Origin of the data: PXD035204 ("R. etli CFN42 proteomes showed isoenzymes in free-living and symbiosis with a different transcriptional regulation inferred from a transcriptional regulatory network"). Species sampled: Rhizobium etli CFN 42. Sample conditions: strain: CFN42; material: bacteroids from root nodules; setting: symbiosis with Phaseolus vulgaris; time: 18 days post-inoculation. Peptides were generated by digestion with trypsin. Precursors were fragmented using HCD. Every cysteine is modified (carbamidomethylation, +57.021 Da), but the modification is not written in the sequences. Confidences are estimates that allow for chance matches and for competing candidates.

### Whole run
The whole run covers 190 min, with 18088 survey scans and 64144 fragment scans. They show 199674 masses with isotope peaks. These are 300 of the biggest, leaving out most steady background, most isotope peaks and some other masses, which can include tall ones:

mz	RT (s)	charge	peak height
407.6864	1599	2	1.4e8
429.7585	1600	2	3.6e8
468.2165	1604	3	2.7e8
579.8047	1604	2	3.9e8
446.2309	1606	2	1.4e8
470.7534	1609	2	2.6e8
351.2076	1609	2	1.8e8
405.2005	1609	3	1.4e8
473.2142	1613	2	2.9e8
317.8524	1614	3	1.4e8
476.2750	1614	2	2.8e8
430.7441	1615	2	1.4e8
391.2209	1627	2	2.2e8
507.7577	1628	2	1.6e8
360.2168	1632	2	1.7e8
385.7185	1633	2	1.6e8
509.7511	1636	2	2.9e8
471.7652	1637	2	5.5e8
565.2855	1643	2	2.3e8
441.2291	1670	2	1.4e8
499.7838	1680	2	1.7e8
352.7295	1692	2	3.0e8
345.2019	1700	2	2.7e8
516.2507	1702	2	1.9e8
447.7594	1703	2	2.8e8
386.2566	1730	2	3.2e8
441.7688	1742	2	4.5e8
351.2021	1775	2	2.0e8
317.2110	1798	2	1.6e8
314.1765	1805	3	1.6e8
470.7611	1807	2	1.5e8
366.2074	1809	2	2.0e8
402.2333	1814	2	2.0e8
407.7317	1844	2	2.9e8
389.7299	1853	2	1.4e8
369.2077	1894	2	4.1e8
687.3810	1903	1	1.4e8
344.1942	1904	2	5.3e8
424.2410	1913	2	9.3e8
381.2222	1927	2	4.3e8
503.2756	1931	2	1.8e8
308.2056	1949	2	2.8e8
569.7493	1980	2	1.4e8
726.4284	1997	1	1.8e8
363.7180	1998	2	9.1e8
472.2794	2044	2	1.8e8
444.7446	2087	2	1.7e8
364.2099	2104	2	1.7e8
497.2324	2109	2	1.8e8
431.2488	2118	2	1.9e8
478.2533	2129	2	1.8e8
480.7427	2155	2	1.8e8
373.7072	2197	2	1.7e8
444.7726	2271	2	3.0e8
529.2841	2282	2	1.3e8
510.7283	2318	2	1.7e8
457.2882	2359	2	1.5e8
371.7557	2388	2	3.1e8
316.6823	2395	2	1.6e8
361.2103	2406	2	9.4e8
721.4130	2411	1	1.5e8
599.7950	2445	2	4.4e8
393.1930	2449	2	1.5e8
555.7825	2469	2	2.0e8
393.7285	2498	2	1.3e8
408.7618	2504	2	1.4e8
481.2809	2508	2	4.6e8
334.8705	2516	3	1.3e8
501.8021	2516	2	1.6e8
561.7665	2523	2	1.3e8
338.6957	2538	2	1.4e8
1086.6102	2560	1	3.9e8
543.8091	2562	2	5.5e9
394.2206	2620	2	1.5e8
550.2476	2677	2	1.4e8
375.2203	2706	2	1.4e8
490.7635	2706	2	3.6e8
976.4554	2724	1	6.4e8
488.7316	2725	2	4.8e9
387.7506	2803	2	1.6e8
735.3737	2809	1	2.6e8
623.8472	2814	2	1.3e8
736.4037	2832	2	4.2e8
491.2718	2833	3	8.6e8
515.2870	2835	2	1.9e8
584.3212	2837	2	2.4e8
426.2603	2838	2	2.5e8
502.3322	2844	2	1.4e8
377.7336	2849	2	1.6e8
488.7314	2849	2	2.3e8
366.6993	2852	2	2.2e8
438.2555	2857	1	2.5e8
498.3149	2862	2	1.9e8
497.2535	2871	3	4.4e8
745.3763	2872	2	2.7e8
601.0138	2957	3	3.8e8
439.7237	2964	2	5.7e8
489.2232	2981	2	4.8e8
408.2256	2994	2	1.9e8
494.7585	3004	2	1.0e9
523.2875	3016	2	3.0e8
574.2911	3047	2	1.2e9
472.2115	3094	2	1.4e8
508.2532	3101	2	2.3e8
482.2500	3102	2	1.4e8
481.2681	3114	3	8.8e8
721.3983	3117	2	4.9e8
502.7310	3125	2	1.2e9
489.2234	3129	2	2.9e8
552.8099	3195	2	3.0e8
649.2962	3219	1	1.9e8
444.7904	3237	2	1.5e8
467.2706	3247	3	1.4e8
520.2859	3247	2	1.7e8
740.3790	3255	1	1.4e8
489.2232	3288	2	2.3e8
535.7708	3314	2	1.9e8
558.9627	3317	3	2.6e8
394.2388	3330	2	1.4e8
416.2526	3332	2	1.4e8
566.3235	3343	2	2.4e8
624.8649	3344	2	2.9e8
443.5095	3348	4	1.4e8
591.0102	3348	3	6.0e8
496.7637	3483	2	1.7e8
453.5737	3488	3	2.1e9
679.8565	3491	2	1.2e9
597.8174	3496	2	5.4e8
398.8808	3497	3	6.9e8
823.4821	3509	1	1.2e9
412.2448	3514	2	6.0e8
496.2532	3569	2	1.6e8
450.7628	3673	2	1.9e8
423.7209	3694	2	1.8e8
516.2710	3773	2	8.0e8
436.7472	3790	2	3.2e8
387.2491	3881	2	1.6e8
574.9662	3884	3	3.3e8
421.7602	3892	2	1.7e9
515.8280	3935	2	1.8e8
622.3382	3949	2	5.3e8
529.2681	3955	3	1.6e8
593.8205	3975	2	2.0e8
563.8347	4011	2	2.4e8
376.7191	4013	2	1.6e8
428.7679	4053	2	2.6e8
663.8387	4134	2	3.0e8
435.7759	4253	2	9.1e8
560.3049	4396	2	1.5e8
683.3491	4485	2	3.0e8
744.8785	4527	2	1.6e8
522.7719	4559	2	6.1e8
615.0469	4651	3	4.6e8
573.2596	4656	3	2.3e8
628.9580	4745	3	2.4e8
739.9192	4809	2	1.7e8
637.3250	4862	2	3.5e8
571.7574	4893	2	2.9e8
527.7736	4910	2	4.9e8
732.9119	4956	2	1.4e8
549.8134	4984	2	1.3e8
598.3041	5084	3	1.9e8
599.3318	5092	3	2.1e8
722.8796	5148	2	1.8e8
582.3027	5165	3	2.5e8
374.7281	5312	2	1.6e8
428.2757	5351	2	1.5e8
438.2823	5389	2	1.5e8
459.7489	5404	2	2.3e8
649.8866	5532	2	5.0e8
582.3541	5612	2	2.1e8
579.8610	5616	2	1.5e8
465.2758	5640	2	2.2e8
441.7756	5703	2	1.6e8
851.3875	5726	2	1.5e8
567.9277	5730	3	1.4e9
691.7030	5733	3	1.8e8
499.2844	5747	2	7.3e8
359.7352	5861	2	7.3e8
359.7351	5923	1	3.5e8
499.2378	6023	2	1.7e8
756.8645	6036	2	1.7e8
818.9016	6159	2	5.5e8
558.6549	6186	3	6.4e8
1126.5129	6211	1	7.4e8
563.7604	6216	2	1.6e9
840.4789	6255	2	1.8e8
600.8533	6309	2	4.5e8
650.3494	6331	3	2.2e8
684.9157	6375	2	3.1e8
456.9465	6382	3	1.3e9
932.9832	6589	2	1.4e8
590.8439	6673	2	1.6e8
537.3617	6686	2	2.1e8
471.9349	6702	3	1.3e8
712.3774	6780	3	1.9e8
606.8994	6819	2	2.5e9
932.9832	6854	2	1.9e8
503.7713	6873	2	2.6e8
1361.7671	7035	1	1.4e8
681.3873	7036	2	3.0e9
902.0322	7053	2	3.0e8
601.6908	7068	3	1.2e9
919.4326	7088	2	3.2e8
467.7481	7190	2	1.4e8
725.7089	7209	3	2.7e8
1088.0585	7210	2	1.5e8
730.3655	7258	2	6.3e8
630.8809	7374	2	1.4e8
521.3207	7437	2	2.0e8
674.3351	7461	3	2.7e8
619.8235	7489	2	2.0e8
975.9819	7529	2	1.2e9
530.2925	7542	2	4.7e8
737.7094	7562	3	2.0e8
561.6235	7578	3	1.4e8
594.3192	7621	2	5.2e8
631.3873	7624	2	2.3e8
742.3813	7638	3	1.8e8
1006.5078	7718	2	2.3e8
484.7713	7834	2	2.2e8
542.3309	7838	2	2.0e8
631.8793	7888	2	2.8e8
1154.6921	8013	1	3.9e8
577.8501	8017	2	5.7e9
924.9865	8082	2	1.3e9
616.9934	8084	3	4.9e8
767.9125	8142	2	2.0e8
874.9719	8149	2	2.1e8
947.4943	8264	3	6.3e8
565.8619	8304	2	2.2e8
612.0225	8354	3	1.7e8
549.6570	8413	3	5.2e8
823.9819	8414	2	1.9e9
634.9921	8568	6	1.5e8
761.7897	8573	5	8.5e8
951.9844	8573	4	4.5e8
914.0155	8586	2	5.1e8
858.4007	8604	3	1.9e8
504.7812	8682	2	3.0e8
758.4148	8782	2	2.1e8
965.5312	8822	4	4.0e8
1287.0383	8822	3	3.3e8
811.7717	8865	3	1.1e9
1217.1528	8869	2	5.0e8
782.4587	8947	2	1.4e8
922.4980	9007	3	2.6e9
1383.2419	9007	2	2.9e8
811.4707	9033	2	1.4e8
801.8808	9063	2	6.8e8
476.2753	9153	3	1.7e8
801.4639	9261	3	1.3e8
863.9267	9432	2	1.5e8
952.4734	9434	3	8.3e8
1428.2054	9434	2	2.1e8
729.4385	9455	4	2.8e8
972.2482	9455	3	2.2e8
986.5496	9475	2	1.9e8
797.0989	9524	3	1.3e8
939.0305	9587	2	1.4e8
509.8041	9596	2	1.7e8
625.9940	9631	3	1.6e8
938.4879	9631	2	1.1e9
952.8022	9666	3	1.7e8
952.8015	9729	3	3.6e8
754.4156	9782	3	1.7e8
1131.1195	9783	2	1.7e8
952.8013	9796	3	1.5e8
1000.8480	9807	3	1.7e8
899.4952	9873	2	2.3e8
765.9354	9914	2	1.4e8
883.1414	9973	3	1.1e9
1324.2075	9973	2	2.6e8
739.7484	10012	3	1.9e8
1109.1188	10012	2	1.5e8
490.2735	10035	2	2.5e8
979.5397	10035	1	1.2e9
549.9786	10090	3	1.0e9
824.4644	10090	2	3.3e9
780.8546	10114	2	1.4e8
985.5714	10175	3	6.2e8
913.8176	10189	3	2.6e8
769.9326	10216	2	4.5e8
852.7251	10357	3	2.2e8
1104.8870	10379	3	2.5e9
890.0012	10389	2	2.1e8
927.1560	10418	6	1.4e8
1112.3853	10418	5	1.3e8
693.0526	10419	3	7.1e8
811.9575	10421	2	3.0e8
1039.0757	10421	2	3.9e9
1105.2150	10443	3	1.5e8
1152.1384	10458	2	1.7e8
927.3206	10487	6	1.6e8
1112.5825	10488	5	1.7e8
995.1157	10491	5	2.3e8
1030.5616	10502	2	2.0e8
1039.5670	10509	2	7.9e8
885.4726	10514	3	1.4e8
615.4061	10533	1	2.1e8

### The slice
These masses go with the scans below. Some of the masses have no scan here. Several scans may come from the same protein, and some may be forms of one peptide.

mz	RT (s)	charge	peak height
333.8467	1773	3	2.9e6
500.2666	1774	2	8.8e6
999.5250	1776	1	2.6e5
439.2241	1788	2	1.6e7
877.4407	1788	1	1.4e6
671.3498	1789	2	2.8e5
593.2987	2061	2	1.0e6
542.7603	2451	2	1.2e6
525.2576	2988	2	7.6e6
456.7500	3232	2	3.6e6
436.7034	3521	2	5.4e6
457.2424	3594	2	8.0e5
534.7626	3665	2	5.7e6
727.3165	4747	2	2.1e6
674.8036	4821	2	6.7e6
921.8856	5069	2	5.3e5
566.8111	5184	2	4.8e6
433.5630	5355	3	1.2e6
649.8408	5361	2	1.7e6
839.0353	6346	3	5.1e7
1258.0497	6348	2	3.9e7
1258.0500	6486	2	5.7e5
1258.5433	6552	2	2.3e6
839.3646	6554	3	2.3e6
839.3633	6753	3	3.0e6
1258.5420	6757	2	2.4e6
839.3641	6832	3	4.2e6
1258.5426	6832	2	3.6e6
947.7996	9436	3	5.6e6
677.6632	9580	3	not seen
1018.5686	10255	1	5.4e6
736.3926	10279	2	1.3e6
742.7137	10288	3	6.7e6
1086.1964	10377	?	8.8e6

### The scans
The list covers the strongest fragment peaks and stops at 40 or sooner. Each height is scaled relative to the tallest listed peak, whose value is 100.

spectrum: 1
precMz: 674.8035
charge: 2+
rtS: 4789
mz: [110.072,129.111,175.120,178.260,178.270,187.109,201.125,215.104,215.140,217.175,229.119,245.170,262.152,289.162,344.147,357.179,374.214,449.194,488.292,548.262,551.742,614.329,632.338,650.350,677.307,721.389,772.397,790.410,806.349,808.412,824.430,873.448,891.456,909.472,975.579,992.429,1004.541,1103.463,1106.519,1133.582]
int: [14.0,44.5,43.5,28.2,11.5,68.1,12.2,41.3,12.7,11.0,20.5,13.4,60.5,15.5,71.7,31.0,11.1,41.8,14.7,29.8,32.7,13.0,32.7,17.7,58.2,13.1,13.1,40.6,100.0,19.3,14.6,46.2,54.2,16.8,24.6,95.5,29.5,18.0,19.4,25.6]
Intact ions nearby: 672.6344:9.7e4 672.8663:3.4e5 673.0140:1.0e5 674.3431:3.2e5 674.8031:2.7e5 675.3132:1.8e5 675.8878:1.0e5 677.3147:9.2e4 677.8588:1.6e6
Sequence: LDQWEEVCNR
Confidence: firm
Protein: CTP synthase (pyrG, Q2K871)
Assigned peaks: {"175.120": "y1", "201.125": "a2", "229.119": "b2", "289.162": "y2", "357.179": "b3", "449.194": "y3", "548.262": "y4", "551.742": "y8-H2O^2+", "677.307": "y5", "806.349": "y6", "992.429": "y7", "1103.463": "y8-NH3"}

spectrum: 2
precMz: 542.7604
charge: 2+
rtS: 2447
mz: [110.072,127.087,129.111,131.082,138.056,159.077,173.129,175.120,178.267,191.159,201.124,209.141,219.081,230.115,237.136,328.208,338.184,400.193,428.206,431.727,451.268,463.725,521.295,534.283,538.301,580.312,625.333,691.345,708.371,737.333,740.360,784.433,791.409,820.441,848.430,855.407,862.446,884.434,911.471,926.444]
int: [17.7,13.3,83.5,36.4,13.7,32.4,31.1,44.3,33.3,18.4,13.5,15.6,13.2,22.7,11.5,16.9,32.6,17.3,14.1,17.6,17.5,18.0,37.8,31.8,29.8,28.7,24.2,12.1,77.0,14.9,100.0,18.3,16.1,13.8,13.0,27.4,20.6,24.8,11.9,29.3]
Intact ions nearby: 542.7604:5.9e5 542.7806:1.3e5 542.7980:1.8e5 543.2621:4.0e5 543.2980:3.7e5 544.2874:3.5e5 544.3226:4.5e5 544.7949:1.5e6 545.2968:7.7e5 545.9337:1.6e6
Sequence: SAAM[+15.9949]QEIYR
Confidence: firm
Protein: DNA-binding transcriptional regulator NtrC (ntrC, Q2K8V2)
Assigned peaks: {"131.082": "a2", "159.077": "b2", "175.120": "y1", "230.115": "b3", "338.184": "y2", "428.206": "y6^2+", "431.727": "y7-CH4SO^2+", "451.268": "y3", "463.725": "y7^2+", "580.312": "y4", "691.345": "y5-NH3", "708.371": "y5", "791.409": "y6-CH4SO", "855.407": "y6", "862.446": "y7-CH4SO", "926.444": "y7"}

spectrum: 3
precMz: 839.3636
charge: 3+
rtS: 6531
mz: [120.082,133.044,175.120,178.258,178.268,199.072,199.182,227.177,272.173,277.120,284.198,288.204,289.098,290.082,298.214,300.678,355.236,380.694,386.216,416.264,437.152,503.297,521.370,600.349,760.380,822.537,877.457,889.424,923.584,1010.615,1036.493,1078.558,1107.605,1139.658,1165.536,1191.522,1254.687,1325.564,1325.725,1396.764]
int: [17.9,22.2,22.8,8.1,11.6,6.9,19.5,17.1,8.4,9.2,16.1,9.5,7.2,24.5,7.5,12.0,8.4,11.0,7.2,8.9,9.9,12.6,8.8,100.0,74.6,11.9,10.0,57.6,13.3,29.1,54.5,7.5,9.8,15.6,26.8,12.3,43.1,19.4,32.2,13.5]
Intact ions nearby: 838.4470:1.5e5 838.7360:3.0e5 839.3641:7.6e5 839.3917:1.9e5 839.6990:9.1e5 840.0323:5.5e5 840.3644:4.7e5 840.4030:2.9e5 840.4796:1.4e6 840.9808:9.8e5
Sequence: IIASQCTQ[+0.9840]CGACEFECPSGAIR
Confidence: tentative
Next best: IIASQ[+0.9840]CTQCGACEFECPSGAIR, tentative
Localization is not certain.
Protein: Ferredoxin-like protein in nif region (RHE_PD00230, Q8KLB9)
Assigned peaks (first sequence): {"120.082": "imm. F", "133.044": "imm. C(cam)", "175.120": "y1", "199.182": "a2", "227.177": "b2", "277.120": "EF internal", "288.204": "y2", "289.098": "QC internal", "290.082": "Q[+0.9840]C internal", "298.214": "b3", "300.678": "y6^2+", "380.694": "y7^2+", "416.264": "y4", "437.152": "CEF internal", "503.297": "y5", "600.349": "y6", "760.380": "y7", "889.424": "y8", "1036.493": "y9", "1165.536": "y10", "1191.522": "b11", "1325.564": "y11"}

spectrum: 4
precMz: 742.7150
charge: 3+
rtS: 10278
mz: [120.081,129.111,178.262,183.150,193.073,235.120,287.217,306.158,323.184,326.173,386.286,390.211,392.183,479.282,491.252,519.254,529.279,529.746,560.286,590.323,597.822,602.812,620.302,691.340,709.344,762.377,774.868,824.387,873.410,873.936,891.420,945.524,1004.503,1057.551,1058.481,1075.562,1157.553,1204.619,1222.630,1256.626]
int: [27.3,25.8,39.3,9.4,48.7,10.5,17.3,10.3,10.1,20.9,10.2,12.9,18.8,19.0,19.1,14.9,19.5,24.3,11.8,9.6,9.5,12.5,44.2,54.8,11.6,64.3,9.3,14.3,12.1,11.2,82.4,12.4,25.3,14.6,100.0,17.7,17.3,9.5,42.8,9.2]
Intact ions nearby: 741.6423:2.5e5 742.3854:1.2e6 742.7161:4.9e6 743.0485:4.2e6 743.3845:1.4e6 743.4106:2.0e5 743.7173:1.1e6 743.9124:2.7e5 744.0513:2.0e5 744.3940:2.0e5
Sequence: PLDPHPLFASFIEAATEQSR
Confidence: firm
Protein: CTP synthase (pyrG, Q2K871)
Assigned peaks: {"120.081": "imm. F", "183.150": "a2", "235.120": "PH internal", "326.173": "b3", "390.211": "y3", "519.254": "y4", "529.279": "b10-H2O^2+", "560.286": "b5", "602.812": "b11-H2O^2+", "620.302": "y5", "691.340": "y6", "762.377": "y7", "873.410": "y8-H2O", "891.420": "y8", "1004.503": "y9", "1057.551": "b10-H2O", "1075.562": "b10", "1204.619": "b11-H2O", "1222.630": "b11"}

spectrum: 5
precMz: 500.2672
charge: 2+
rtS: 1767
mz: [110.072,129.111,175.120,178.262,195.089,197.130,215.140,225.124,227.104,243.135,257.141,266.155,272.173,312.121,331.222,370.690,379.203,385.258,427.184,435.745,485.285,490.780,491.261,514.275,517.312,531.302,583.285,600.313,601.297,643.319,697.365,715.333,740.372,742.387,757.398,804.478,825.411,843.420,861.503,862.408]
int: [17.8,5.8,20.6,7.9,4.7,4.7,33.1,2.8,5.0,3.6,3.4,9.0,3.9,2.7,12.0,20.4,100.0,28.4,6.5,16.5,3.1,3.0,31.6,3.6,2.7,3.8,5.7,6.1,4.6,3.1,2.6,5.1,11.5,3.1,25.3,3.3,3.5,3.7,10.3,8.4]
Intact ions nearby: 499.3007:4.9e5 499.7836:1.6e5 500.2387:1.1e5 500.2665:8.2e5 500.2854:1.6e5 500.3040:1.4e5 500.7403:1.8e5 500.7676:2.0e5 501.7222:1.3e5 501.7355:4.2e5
Sequence: EIPEAERR
Confidence: good
Protein: CTP synthase (pyrG, Q2K871)
Assigned peaks: {"175.120": "y1", "215.140": "a2", "225.124": "b2-H2O", "227.104": "PE internal", "243.135": "b2", "266.155": "y4^2+", "331.222": "y2", "370.690": "y6-NH3^2+", "379.203": "y6^2+", "427.184": "PEAE internal", "435.745": "y7^2+", "491.261": "parent-H2O^2+", "514.275": "y4-NH3", "531.302": "y4", "583.285": "PEAER internal", "643.319": "y5-NH3", "740.372": "y6-NH3", "757.398": "y6", "825.411": "b7"}

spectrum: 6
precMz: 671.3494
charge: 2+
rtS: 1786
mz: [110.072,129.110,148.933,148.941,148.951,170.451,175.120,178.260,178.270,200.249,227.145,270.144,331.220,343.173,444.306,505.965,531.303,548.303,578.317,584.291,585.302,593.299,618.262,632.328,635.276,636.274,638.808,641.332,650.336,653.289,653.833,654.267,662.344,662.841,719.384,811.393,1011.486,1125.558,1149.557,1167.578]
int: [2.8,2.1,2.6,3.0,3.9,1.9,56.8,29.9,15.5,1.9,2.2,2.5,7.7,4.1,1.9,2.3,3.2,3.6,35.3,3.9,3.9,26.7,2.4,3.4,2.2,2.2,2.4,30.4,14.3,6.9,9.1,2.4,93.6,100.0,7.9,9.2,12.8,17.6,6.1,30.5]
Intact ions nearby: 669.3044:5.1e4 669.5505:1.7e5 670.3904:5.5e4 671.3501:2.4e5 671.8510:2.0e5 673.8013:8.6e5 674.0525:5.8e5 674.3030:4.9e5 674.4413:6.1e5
Relative to scan 5, the neutral mass is about 342.16 Da heavier. Shared peaks include that scan's y1, y2 and y4. Moved by the same mass: scan 5's b2 to 585.302 (b5 here), b7 to 1167.578 (b10 here).
Sequence: ADREIPEAERR
Confidence: fair
Protein: CTP synthase (pyrG, Q2K871), if the peptide is right
Assigned peaks: {"175.120": "y1", "331.220": "y2", "343.173": "b3", "531.303": "y4", "578.317": "y9^2+", "584.291": "b10^2+", "585.302": "b5", "662.344": "parent-H2O^2+", "662.841": "parent-NH3^2+", "811.393": "b7", "1011.486": "b9", "1149.557": "b10-H2O", "1167.578": "b10"}

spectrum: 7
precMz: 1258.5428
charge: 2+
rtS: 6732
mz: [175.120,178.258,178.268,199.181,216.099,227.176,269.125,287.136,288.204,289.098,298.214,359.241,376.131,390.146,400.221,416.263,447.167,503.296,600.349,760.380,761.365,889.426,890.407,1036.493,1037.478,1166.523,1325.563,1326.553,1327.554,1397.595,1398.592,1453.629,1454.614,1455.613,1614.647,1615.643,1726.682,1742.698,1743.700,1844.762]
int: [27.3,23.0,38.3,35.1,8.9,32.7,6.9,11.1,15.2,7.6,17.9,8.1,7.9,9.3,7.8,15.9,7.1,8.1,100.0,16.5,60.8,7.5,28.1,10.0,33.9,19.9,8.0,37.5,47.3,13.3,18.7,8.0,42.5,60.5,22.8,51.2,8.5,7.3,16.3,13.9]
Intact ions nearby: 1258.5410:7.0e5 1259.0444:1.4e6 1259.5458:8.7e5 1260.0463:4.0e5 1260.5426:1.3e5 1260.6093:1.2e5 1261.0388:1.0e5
Sequence: not identified

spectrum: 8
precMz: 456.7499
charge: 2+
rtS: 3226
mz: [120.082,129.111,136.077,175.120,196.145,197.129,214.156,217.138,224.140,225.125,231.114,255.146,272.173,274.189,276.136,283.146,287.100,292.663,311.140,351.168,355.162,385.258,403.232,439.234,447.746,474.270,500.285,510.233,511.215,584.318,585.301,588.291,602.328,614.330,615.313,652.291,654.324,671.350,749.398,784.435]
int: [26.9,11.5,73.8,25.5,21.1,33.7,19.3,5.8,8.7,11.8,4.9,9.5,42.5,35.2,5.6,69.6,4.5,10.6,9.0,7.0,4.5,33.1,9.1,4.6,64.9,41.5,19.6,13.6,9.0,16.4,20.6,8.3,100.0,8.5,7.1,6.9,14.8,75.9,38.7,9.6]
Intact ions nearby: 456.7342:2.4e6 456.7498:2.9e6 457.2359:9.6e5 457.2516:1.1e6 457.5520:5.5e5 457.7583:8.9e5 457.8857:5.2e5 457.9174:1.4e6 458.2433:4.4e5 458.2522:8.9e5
Sequence: QLGNDLPR
Confidence: firm
Protein: CTP synthase (pyrG, Q2K871)
Assigned peaks: {"175.120": "y1", "214.156": "a2", "224.140": "b2-H2O", "225.125": "b2-NH3", "255.146": "y2-NH3", "272.173": "y2", "287.100": "GND internal", "385.258": "y3", "447.746": "parent-H2O^2+", "500.285": "y4", "510.233": "b5-H2O", "511.215": "b5-NH3", "614.330": "y5", "654.324": "y6-NH3", "671.350": "y6", "784.435": "y7"}
Probable second peptide in the scan: YFQAEVR [z=2] - y2 274.189, b2 311.140, y3 403.232, y4 474.270, y5 602.328, y6 749.398

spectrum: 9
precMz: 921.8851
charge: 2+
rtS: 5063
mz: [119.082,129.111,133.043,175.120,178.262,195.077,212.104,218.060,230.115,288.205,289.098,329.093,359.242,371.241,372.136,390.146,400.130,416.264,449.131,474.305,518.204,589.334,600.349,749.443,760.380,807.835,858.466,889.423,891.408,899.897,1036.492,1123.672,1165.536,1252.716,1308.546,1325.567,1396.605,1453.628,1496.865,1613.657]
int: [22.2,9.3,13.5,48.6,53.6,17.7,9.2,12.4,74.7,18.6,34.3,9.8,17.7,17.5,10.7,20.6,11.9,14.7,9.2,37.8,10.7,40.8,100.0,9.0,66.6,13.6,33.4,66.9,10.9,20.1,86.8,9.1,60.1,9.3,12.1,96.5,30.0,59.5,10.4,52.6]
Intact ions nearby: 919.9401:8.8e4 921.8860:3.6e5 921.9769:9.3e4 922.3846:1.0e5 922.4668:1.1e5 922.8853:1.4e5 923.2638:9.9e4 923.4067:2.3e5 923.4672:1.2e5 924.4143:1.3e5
Sequence: TQCGACEFECPSGAIR
Confidence: firm
Protein: Ferredoxin-like protein in nif region (RHE_PD00230, Q8KLB9)
Assigned peaks: {"133.043": "imm. C(cam)", "175.120": "y1", "212.104": "b2-H2O", "218.060": "CG internal", "230.115": "b2", "288.205": "y2", "289.098": "QC internal", "359.242": "y3", "372.136": "b3-H2O", "390.146": "b3", "416.264": "y4", "449.131": "CGAC internal", "518.204": "b5", "600.349": "y6", "760.380": "y7", "889.423": "y8", "1036.492": "y9", "1165.536": "y10", "1308.546": "y11-NH3", "1325.567": "y11", "1396.605": "y12", "1453.628": "y13", "1613.657": "y14"}

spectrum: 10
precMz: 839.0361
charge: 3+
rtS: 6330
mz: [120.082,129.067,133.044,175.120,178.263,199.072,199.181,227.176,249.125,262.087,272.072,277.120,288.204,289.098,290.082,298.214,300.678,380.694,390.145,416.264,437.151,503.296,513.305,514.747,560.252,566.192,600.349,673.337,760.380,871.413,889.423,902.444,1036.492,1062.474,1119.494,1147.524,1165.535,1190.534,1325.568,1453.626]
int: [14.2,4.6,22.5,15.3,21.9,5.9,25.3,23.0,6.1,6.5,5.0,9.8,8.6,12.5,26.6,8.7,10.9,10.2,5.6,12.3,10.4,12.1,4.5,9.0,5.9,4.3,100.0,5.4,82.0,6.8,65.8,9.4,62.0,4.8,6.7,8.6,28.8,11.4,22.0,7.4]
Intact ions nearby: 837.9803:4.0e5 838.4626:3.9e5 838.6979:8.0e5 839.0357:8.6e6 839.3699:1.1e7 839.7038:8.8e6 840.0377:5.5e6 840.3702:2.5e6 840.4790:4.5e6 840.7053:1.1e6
Compared with scan 9, the neutral mass is about 672.33 Da heavier. Recurring here: that scan's y4, y6, y7, y8, y9, y10, y11 and y13. Moved by the same mass: that scan's b2 to 902.444 (b8 here), b3 to 1062.474 (b9 here), b5 to 1190.534 (b11 here).
Sequence: IIASQCTQCGACEFECPSGAIR
Confidence: firm
Protein: Ferredoxin-like protein in nif region (RHE_PD00230, Q8KLB9)
Assigned peaks: {"120.082": "imm. F", "129.067": "GA internal", "133.044": "imm. C(cam)", "175.120": "y1", "199.181": "a2", "227.176": "b2", "249.125": "EF-CO internal", "262.087": "CT internal", "272.072": "CE-H2O internal", "277.120": "EF internal", "288.204": "y2", "289.098": "QC internal", "290.082": "CE internal", "298.214": "b3", "300.678": "y6^2+", "380.694": "y7^2+", "390.145": "QCT internal", "416.264": "y4", "437.151": "CEF internal", "503.296": "y5", "513.305": "b5", "566.192": "CEFE internal", "600.349": "y6", "673.337": "b6", "760.380": "y7", "871.413": "y8-H2O", "889.423": "y8", "902.444": "b8", "1036.492": "y9", "1062.474": "b9", "1119.494": "b10", "1147.524": "y10-H2O", "1165.535": "y10", "1190.534": "b11", "1325.568": "y11", "1453.626": "y13"}

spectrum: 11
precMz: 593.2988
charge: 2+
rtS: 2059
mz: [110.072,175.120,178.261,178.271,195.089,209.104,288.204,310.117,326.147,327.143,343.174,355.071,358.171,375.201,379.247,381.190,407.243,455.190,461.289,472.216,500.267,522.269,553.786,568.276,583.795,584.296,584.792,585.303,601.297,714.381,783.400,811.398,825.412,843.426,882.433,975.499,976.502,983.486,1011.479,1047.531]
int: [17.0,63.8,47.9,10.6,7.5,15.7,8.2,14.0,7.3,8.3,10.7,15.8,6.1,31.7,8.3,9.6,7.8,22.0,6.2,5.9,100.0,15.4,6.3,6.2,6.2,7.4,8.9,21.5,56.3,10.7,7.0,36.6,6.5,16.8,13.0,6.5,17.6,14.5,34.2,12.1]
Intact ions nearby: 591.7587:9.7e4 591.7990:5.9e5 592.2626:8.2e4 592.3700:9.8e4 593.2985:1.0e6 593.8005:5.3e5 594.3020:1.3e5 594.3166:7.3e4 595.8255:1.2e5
Sequence: ADREIPEAER
Confidence: firm
Protein: CTP synthase (pyrG, Q2K871)
Assigned peaks: {"175.120": "y1", "326.147": "b3-NH3", "343.174": "b3", "358.171": "y3-NH3", "375.201": "y3", "455.190": "b4-NH3", "472.216": "b4", "500.267": "y8^2+", "568.276": "b5-NH3", "584.296": "parent-H2O^2+", "584.792": "parent-H2O^2+ isotope", "585.303": "b5", "601.297": "y5", "714.381": "y6", "783.400": "a7", "811.398": "b7", "825.412": "y7-H2O", "843.426": "y7", "882.433": "b8", "983.486": "a9", "1011.479": "b9"}

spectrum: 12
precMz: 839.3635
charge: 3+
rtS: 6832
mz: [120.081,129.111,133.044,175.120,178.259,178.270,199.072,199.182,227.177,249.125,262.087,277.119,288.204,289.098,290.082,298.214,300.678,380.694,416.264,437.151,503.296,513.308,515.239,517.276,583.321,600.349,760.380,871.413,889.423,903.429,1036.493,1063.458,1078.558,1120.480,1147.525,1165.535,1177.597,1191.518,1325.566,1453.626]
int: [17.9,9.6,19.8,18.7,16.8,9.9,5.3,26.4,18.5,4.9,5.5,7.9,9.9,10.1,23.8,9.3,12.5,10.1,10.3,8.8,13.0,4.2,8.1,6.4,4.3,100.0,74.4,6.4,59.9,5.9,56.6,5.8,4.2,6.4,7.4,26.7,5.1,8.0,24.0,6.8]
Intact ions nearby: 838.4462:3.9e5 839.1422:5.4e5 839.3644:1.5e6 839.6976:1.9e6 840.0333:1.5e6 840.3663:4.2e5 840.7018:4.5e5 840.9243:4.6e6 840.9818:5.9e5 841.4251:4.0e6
Against scan 10, this peptide measures about 0.98 Da heavier. The peaks in common include scan 10's y6^2+, y7, y7^2+, y8, y9, y10, y11 and y13. Shifted by that mass: that scan's b8 to 903.429, b9 to 1063.458, b10 to 1120.480, b11 to 1191.518.
Sequence: IIASQCTQ[+0.9840]CGACEFECPSGAIR
Confidence: good
Next best: IIASQ[+0.9840]CTQCGACEFECPSGAIR, speculative
Localization is not certain.
Protein: Ferredoxin-like protein in nif region (RHE_PD00230, Q8KLB9)
Assigned peaks (first sequence): {"120.081": "imm. F", "133.044": "imm. C(cam)", "175.120": "y1", "199.182": "a2", "227.177": "b2", "249.125": "EF-CO internal", "262.087": "CT internal", "277.119": "EF internal", "288.204": "y2", "289.098": "QC internal", "290.082": "Q[+0.9840]C internal", "298.214": "b3", "300.678": "y6^2+", "380.694": "y7^2+", "416.264": "y4", "437.151": "CEF internal", "503.296": "y5", "513.308": "b5", "583.321": "y6-NH3", "600.349": "y6", "760.380": "y7", "871.413": "y8-H2O", "889.423": "y8", "903.429": "b8", "1036.493": "y9", "1063.458": "b9", "1120.480": "b10", "1147.525": "y10-H2O", "1165.535": "y10", "1191.518": "b11", "1325.566": "y11", "1453.626": "y13"}

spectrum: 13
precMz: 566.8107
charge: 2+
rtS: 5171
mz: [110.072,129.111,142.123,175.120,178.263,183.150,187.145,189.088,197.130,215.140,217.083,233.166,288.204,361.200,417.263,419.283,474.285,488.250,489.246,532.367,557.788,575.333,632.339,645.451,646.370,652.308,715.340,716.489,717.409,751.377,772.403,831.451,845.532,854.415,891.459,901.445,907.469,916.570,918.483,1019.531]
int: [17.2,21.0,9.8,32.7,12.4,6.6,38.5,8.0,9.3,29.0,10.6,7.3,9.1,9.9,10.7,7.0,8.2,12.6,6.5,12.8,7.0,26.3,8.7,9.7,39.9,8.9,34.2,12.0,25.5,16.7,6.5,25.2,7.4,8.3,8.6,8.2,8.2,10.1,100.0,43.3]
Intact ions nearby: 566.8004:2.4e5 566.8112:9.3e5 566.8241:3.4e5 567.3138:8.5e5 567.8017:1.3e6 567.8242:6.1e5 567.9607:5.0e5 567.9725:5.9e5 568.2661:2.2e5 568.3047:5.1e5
Sequence: ITSNAATLWR
Confidence: firm
Protein: DNA-binding transcriptional regulator NtrC (ntrC, Q2K8V2)
Assigned peaks: {"175.120": "y1", "187.145": "a2", "189.088": "TS internal", "197.130": "b2-H2O", "215.140": "b2", "361.200": "y2", "474.285": "y3", "575.333": "y4", "646.370": "y5", "717.409": "y6", "831.451": "y7", "918.483": "y8", "1019.531": "y9"}

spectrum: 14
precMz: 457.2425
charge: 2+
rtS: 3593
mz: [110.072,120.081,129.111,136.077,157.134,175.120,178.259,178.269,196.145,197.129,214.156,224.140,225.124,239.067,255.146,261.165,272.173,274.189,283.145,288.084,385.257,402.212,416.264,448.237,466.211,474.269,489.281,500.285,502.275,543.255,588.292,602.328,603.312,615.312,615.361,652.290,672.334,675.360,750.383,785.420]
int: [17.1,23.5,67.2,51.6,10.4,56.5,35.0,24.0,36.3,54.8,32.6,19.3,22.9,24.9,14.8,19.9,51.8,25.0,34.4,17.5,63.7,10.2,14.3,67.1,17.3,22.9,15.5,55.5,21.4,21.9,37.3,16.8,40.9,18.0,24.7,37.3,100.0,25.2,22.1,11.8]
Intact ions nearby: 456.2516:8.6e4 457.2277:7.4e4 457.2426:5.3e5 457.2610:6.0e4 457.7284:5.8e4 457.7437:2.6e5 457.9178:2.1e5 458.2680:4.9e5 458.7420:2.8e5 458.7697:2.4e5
Against scan 8, this peptide measures about 0.99 Da heavier. The peaks in common include that scan's y1, y2, y3 and y4. Moved by the same mass: scan 8's y5 to 615.312, y6 to 672.334, y7 to 785.420.
Sequence: QLGN[+0.9840]DLPR
Confidence: firm
Protein: CTP synthase (pyrG, Q2K871)
Assigned peaks: {"175.120": "y1", "214.156": "a2", "224.140": "b2-H2O", "225.124": "b2-NH3", "255.146": "y2-NH3", "272.173": "y2", "288.084": "GN[+0.9840]D internal", "385.257": "y3", "448.237": "parent-H2O^2+", "500.285": "y4", "615.312": "y5", "672.334": "y6", "785.420": "y7"}

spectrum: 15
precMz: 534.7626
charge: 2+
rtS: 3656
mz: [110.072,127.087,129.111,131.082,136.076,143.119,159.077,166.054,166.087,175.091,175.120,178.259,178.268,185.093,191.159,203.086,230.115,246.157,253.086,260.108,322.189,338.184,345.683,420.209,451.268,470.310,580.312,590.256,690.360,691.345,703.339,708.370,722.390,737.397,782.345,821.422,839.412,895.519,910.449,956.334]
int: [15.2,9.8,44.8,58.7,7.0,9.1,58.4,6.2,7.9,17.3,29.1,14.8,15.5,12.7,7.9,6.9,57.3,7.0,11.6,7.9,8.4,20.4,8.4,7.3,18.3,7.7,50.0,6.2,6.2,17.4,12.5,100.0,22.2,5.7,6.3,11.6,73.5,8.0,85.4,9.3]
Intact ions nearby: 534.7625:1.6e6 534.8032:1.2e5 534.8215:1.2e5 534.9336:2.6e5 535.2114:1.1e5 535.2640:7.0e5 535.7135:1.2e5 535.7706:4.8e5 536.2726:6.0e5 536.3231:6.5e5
Relative to scan 2, this peptide measures about 16.00 Da lighter. The peaks in common include that scan's b2, b3, y1, y2, y3, y4 and y5. Moved by the same mass, divided by the ion's charge: that scan's y6 to 839.412, y6^2+ to 420.209, y7 to 910.449.
Sequence: SAAMQEIYR
Confidence: firm
Protein: DNA-binding transcriptional regulator NtrC (ntrC, Q2K8V2)
Assigned peaks: {"131.082": "a2", "136.076": "imm. Y", "159.077": "b2", "175.091": "AM-CO internal", "175.120": "y1", "203.086": "AM internal", "230.115": "b3", "260.108": "MQ internal", "338.184": "y2", "345.683": "y5-H2O^2+", "420.209": "y6^2+", "451.268": "y3", "580.312": "y4", "690.360": "y5-H2O", "691.345": "y5-NH3", "708.370": "y5", "839.412": "y6", "910.449": "y7"}

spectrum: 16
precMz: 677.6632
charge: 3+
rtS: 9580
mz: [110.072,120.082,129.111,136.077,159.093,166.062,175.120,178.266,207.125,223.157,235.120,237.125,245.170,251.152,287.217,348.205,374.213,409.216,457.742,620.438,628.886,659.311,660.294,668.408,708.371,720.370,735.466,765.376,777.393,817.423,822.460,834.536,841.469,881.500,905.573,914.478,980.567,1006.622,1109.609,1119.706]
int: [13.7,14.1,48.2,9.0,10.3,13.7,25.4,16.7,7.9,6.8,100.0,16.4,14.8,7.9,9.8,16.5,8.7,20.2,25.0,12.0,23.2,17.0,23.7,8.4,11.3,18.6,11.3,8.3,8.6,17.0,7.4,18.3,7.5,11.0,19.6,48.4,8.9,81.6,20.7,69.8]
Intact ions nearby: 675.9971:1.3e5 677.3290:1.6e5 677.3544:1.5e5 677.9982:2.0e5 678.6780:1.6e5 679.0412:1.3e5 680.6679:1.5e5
Sequence: TYFASFGDNLPPPGLYDR with an M+1 precursor
Confidence: tentative
Protein: DNA-binding transcriptional regulator NtrC (ntrC, Q2K8V2), if the peptide is right
Assigned peaks: {"120.082": "imm. F", "136.077": "imm. Y", "175.120": "y1", "237.125": "a2", "409.216": "y7^2+", "457.742": "y8^2+", "720.370": "y6", "765.376": "y14-H2O^2+", "817.423": "y7", "914.478": "y8"}

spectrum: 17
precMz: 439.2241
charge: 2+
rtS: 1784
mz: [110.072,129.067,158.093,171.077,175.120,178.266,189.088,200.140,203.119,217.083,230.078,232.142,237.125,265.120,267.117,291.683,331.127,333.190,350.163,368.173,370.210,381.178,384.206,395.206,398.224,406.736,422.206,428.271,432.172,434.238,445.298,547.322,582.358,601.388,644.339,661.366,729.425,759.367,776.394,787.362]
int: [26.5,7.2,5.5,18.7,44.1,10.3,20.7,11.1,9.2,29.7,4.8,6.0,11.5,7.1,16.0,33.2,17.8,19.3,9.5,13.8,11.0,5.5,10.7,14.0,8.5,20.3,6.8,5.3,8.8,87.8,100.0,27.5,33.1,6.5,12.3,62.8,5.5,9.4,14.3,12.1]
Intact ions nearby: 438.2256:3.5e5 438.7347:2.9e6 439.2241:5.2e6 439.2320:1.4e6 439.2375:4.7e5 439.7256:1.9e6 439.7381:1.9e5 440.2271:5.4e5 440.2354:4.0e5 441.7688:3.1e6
Sequence: TDNITTGR
Confidence: firm
Protein: CTP synthase (pyrG, Q2K871)
Assigned peaks: {"158.093": "y1-NH3", "175.120": "y1", "189.088": "a2", "217.083": "b2", "230.078": "DN internal", "232.142": "y2", "331.127": "b3", "333.190": "y3", "434.238": "y4", "547.322": "y5", "644.339": "y6-NH3", "661.366": "y6", "759.367": "y7-NH3", "776.394": "y7"}

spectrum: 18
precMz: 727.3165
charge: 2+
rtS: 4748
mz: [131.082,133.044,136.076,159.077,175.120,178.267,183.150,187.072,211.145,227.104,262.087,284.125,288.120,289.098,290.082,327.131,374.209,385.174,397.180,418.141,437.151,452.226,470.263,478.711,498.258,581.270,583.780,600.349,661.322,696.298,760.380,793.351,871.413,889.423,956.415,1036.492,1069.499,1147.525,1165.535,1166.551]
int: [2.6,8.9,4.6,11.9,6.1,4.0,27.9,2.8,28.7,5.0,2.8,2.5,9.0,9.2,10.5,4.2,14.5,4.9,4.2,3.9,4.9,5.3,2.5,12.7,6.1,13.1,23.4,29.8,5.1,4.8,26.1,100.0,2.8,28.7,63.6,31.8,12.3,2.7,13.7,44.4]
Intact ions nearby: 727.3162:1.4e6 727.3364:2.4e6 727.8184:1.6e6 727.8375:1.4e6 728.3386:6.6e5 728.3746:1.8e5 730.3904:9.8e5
Against scan 9, this peptide measures about 389.14 Da lighter. The peaks in common include scan 9's y1, y6, y7, y8, y9 and y10.
Sequence: GACEFECPSGAIR
Confidence: firm
Protein: Ferredoxin-like protein in nif region (RHE_PD00230, Q8KLB9)
Assigned peaks: {"133.044": "imm. C(cam)", "175.120": "y1", "289.098": "b3", "418.141": "b4", "437.151": "CEF internal", "600.349": "y6", "760.380": "y7", "871.413": "y8-H2O", "889.423": "y8", "1036.492": "y9", "1147.525": "y10-H2O", "1165.535": "y10"}

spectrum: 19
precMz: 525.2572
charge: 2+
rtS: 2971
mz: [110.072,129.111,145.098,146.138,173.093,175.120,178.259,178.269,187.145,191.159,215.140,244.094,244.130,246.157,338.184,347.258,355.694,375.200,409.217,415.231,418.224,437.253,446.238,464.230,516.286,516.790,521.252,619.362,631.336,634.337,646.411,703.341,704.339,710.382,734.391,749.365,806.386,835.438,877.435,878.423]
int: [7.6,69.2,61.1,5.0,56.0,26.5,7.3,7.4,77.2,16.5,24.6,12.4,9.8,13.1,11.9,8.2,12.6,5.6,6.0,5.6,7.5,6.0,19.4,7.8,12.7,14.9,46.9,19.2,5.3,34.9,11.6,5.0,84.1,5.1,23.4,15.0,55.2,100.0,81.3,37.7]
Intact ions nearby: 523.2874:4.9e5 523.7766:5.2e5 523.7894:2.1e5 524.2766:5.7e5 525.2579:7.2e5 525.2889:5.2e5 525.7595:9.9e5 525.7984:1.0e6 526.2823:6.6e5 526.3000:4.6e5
Sequence: TAAGDLGGTMR
Confidence: firm
Protein: CTP synthase (pyrG, Q2K871)
Assigned peaks: {"145.098": "a2", "173.093": "b2", "175.120": "y1", "244.094": "AGD internal", "244.130": "b3", "464.230": "y4", "521.252": "y5", "634.337": "y6", "749.365": "y7", "806.386": "y8"}

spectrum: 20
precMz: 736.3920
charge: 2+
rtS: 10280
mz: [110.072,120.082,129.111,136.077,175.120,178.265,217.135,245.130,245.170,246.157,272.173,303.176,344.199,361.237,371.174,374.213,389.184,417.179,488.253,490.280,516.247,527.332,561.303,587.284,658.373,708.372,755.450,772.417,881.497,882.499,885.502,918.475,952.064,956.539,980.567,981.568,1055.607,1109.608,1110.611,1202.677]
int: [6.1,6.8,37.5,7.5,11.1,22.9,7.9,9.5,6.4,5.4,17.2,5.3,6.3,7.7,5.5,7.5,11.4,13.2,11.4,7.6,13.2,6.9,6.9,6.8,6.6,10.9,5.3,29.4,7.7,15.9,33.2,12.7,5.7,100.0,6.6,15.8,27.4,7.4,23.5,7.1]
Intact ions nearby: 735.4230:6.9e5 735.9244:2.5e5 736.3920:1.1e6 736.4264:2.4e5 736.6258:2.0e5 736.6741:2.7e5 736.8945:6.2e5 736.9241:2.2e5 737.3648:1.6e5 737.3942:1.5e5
Sequence: N[+0.9840]GPFVAINMAAIPR
Confidence: firm
Protein: DNA-binding transcriptional regulator NtrC (ntrC, Q2K8V2)
Assigned peaks: {"120.082": "imm. F", "175.120": "y1", "217.135": "PF-CO internal", "245.130": "PF internal", "272.173": "y2", "344.199": "PFV internal", "389.184": "a4", "417.179": "b4", "488.253": "a5", "516.247": "b5", "527.332": "y5", "587.284": "b6", "658.373": "y6", "772.417": "y7", "885.502": "y8", "956.539": "y9", "1055.607": "y10", "1202.677": "y11"}

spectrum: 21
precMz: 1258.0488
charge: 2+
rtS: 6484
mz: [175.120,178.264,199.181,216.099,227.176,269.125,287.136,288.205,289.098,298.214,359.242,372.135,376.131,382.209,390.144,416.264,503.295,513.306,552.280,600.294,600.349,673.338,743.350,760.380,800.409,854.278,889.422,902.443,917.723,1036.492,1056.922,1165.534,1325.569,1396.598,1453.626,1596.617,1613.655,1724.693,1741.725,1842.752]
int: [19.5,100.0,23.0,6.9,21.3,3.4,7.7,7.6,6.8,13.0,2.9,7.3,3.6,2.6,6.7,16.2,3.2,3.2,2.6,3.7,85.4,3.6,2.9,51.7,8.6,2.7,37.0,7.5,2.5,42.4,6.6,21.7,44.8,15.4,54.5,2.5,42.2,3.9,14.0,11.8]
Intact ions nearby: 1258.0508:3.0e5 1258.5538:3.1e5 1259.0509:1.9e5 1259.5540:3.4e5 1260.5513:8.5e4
Same neutral mass as scan 10, in a different charge state, but 3 min later. Recurring here: that scan's y5, y6, y7, y8, y9, y10, y11 and y13.
Sequence: IIASQCTQCGACEFECPSGAIR
Confidence: firm
Protein: Ferredoxin-like protein in nif region (RHE_PD00230, Q8KLB9)
Assigned peaks: {"175.120": "y1", "199.181": "a2", "216.099": "SQ internal", "227.176": "b2", "269.125": "ASQ-H2O internal", "287.136": "ASQ internal", "288.205": "y2", "289.098": "QC internal", "298.214": "b3", "359.242": "y3", "372.135": "QCT-H2O internal", "376.131": "SQC internal", "390.144": "QCT internal", "416.264": "y4", "503.295": "y5", "513.306": "b5", "600.349": "y6", "673.338": "b6", "743.350": "y7-NH3", "760.380": "y7", "889.422": "y8", "902.443": "b8", "1036.492": "y9", "1056.922": "y18-H2O^2+", "1165.534": "y10", "1325.569": "y11", "1396.598": "y12", "1453.626": "y13", "1596.617": "y14-NH3", "1613.655": "y14", "1724.693": "y15-NH3", "1741.725": "y15", "1842.752": "y16"}

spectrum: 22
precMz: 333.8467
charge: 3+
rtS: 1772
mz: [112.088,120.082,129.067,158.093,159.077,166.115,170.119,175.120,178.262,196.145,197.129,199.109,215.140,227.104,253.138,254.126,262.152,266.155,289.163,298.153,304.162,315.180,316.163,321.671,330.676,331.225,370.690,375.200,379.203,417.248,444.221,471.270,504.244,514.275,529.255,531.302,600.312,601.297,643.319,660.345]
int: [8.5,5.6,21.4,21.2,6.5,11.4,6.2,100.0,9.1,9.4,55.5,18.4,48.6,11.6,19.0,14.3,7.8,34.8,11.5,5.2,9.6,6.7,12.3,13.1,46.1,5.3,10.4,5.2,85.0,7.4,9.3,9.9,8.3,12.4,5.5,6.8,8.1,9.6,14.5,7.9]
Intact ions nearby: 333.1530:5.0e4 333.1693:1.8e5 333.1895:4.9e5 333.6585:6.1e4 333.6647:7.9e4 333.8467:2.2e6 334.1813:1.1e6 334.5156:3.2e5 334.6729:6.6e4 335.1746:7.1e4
Same neutral mass as scan 5, at another charge and at about the same time. The peaks in common include scan 5's y1, y2, y4, y4^2+ and y6^2+.
Sequence: EIPEAERR
Confidence: firm
Protein: CTP synthase (pyrG, Q2K871)
Assigned peaks: {"112.088": "imm. R-NH3", "158.093": "y1-NH3", "166.115": "y2^2+", "175.120": "y1", "199.109": "PE-CO internal", "215.140": "a2", "227.104": "PE internal", "253.138": "y6^3+", "266.155": "y4^2+", "321.671": "y5-H2O^2+", "330.676": "y5^2+", "331.225": "y2", "370.690": "y6-NH3^2+", "379.203": "y6^2+", "514.275": "y4-NH3", "531.302": "y4", "643.319": "y5-NH3", "660.345": "y5"}

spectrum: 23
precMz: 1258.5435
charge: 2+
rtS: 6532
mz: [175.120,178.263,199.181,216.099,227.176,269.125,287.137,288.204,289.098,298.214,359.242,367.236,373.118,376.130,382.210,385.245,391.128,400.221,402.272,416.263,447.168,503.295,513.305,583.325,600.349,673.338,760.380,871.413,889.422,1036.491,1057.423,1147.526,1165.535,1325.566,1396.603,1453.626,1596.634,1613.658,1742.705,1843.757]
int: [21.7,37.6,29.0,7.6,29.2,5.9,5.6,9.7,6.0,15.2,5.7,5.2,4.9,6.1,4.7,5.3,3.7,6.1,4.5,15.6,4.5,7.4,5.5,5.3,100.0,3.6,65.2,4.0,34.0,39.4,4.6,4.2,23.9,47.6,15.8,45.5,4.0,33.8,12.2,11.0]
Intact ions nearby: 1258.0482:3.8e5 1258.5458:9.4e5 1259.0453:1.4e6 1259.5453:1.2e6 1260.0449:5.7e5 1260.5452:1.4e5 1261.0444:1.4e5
The same neutral mass as scan 12, at another charge, but 5 min earlier. Shared peaks include that scan's y5, y6, y7, y8, y9, y10, y11 and y13.
Sequence: IIASQCTQ[+0.9840]CGACEFECPSGAIR
Confidence: firm
Protein: Ferredoxin-like protein in nif region (RHE_PD00230, Q8KLB9)
Assigned peaks: {"175.120": "y1", "199.181": "a2", "216.099": "SQ internal", "227.176": "b2", "269.125": "ASQ-H2O internal", "287.137": "ASQ internal", "288.204": "y2", "289.098": "QC internal", "298.214": "b3", "359.242": "y3", "367.236": "b4-H2O", "373.118": "CTQ[+0.9840]-H2O internal", "376.130": "SQC internal", "385.245": "b4", "391.128": "CTQ[+0.9840] internal", "400.221": "IASQ internal", "416.263": "y4", "447.168": "ASQC internal", "503.295": "y5", "513.305": "b5", "583.325": "y6-NH3", "600.349": "y6", "673.338": "b6", "760.380": "y7", "871.413": "y8-H2O", "889.422": "y8", "1036.491": "y9", "1057.423": "y18-H2O^2+", "1147.526": "y10-H2O", "1165.535": "y10", "1325.566": "y11", "1396.603": "y12", "1453.626": "y13", "1596.634": "y14-NH3", "1613.658": "y14", "1742.705": "y15", "1843.757": "y16"}

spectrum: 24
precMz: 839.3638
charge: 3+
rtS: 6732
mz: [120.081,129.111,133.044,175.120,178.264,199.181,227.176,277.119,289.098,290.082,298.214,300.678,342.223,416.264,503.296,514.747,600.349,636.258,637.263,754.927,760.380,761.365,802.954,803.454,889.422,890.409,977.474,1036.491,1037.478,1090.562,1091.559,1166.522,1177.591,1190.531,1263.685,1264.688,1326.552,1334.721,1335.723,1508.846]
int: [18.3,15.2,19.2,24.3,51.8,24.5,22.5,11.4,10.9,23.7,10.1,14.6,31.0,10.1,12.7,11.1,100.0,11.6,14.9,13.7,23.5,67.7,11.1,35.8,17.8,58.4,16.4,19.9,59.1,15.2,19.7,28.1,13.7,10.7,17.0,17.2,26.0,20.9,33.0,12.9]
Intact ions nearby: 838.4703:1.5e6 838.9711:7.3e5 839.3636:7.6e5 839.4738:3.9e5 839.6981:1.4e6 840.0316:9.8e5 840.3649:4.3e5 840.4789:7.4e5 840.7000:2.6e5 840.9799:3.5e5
Sequence: unassigned

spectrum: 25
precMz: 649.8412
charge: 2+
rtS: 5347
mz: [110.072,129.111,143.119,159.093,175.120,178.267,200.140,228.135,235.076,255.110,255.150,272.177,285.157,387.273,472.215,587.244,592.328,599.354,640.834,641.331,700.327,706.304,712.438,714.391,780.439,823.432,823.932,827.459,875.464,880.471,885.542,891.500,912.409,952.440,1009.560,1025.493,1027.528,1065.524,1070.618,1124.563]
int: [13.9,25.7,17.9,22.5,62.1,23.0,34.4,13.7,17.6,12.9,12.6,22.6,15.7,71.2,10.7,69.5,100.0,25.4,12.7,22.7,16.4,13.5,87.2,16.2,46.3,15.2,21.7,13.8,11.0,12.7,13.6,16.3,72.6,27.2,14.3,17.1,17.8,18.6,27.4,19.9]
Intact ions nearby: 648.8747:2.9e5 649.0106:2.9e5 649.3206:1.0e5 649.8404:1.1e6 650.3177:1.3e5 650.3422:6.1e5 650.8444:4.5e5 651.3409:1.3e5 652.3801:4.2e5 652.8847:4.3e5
Sequence: DRAEDIPDLVR
Confidence: firm
Protein: DNA-binding transcriptional regulator NtrC (ntrC, Q2K8V2)
Assigned peaks: {"175.120": "y1", "255.110": "b2-NH3", "387.273": "y3", "472.215": "b4", "587.244": "b5", "592.328": "y10^2+", "599.354": "y5", "640.834": "parent-H2O^2+", "641.331": "parent-NH3^2+", "700.327": "b6", "712.438": "y6", "827.459": "y7", "912.409": "b8", "1025.493": "b9", "1124.563": "b10"}

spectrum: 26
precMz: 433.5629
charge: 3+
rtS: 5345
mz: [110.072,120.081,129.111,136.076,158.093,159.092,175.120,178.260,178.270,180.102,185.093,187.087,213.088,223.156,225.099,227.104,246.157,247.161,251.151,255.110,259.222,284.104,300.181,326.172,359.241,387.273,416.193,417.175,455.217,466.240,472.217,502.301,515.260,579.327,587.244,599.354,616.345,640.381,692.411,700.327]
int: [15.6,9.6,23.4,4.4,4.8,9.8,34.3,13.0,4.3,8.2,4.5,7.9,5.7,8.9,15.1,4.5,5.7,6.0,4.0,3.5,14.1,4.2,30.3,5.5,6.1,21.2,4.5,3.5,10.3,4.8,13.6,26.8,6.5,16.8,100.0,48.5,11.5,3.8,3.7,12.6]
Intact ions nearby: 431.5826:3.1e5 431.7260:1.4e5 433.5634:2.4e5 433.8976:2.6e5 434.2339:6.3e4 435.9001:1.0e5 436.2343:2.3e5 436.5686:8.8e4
Same neutral mass as scan 25, at another charge and at about the same time. Shared peaks include scan 25's b4, b5, b6, y1, y3 and y5.
Sequence: DRAEDIPDLVR
Confidence: firm
Protein: DNA-binding transcriptional regulator NtrC (ntrC, Q2K8V2)
Assigned peaks: {"158.093": "y1-NH3", "175.120": "y1", "185.093": "PD-CO internal", "213.088": "PD internal", "255.110": "b2-NH3", "300.181": "y5^2+", "326.172": "DIP internal", "387.273": "y3", "455.217": "EDIP internal", "472.217": "b4", "502.301": "y4", "587.244": "b5", "599.354": "y5", "700.327": "b6"}

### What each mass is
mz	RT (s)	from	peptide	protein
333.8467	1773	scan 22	EIPEAERR	pyrG
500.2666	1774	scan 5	EIPEAERR	pyrG
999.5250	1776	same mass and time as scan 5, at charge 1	EIPEAERR	pyrG
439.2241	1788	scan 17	TDNITTGR	pyrG
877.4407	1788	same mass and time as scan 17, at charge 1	TDNITTGR	pyrG
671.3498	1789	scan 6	ADREIPEAERR (uncertain)	pyrG, if the peptide is right
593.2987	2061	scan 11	ADREIPEAER	pyrG
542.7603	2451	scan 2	SAAM[+15.9949]QEIYR	ntrC
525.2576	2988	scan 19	TAAGDLGGTMR	pyrG
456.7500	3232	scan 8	QLGNDLPR	pyrG
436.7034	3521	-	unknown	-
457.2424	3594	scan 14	QLGN[+0.9840]DLPR	pyrG
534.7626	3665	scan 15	SAAMQEIYR	ntrC
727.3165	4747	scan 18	GACEFECPSGAIR	Ferredoxin-like protein in nif region (Q8KLB9)
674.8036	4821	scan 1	LDQWEEVCNR	pyrG
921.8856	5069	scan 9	TQCGACEFECPSGAIR	Ferredoxin-like protein in nif region (Q8KLB9)
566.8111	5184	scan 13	ITSNAATLWR	ntrC
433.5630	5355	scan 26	DRAEDIPDLVR	ntrC
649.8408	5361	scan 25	DRAEDIPDLVR	ntrC
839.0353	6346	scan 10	IIASQCTQCGACEFECPSGAIR	Ferredoxin-like protein in nif region (Q8KLB9)
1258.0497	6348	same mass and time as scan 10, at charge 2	IIASQCTQCGACEFECPSGAIR	Ferredoxin-like protein in nif region (Q8KLB9)
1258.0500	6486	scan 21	IIASQCTQCGACEFECPSGAIR	Ferredoxin-like protein in nif region (Q8KLB9)
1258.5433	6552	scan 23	IIASQCTQ[+0.9840]CGACEFECPSGAIR	Ferredoxin-like protein in nif region (Q8KLB9)
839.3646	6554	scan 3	IIASQCTQ[+0.9840]CGACEFECPSGAIR (site uncertain)	Ferredoxin-like protein in nif region (Q8KLB9)
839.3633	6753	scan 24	unknown	-
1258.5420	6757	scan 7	unknown	-
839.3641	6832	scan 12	IIASQCTQ[+0.9840]CGACEFECPSGAIR (site uncertain)	Ferredoxin-like protein in nif region (Q8KLB9)
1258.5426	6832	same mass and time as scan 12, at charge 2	IIASQCTQ[+0.9840]CGACEFECPSGAIR (site uncertain)	Ferredoxin-like protein in nif region (Q8KLB9)
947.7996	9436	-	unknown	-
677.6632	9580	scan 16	TYFASFGDNLPPPGLYDR with an M+1 precursor (uncertain)	ntrC, if the peptide is right
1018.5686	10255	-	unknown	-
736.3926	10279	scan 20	N[+0.9840]GPFVAINMAAIPR	ntrC
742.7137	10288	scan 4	PLDPHPLFASFIEAATEQSR	pyrG
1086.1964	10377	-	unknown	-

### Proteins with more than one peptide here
- Scans 1, 4, 5, 8, 11, 14, 17, 19 and 22: 7 peptides of CTP synthase (pyrG, Q2K871). These scans cover residues 86-93, 158-165, 211-221, 273-282, 429-439 and 521-540 of its 542 residues. Scan 6 may belong here too.
- Scans 2, 13, 15, 20, 25 and 26: 4 peptides of DNA-binding transcriptional regulator NtrC (ntrC, Q2K8V2). These scans cover residues 31-40, 142-150, 187-200 and 311-321 of its 483 residues. Scan 16 may belong here too.
- Scans 3, 9, 10, 12, 18, 21 and 23: 3 peptides of Ferredoxin-like protein in nif region (RHE_PD00230, Q8KLB9). These scans cover residues 5-26 of its 68 residues.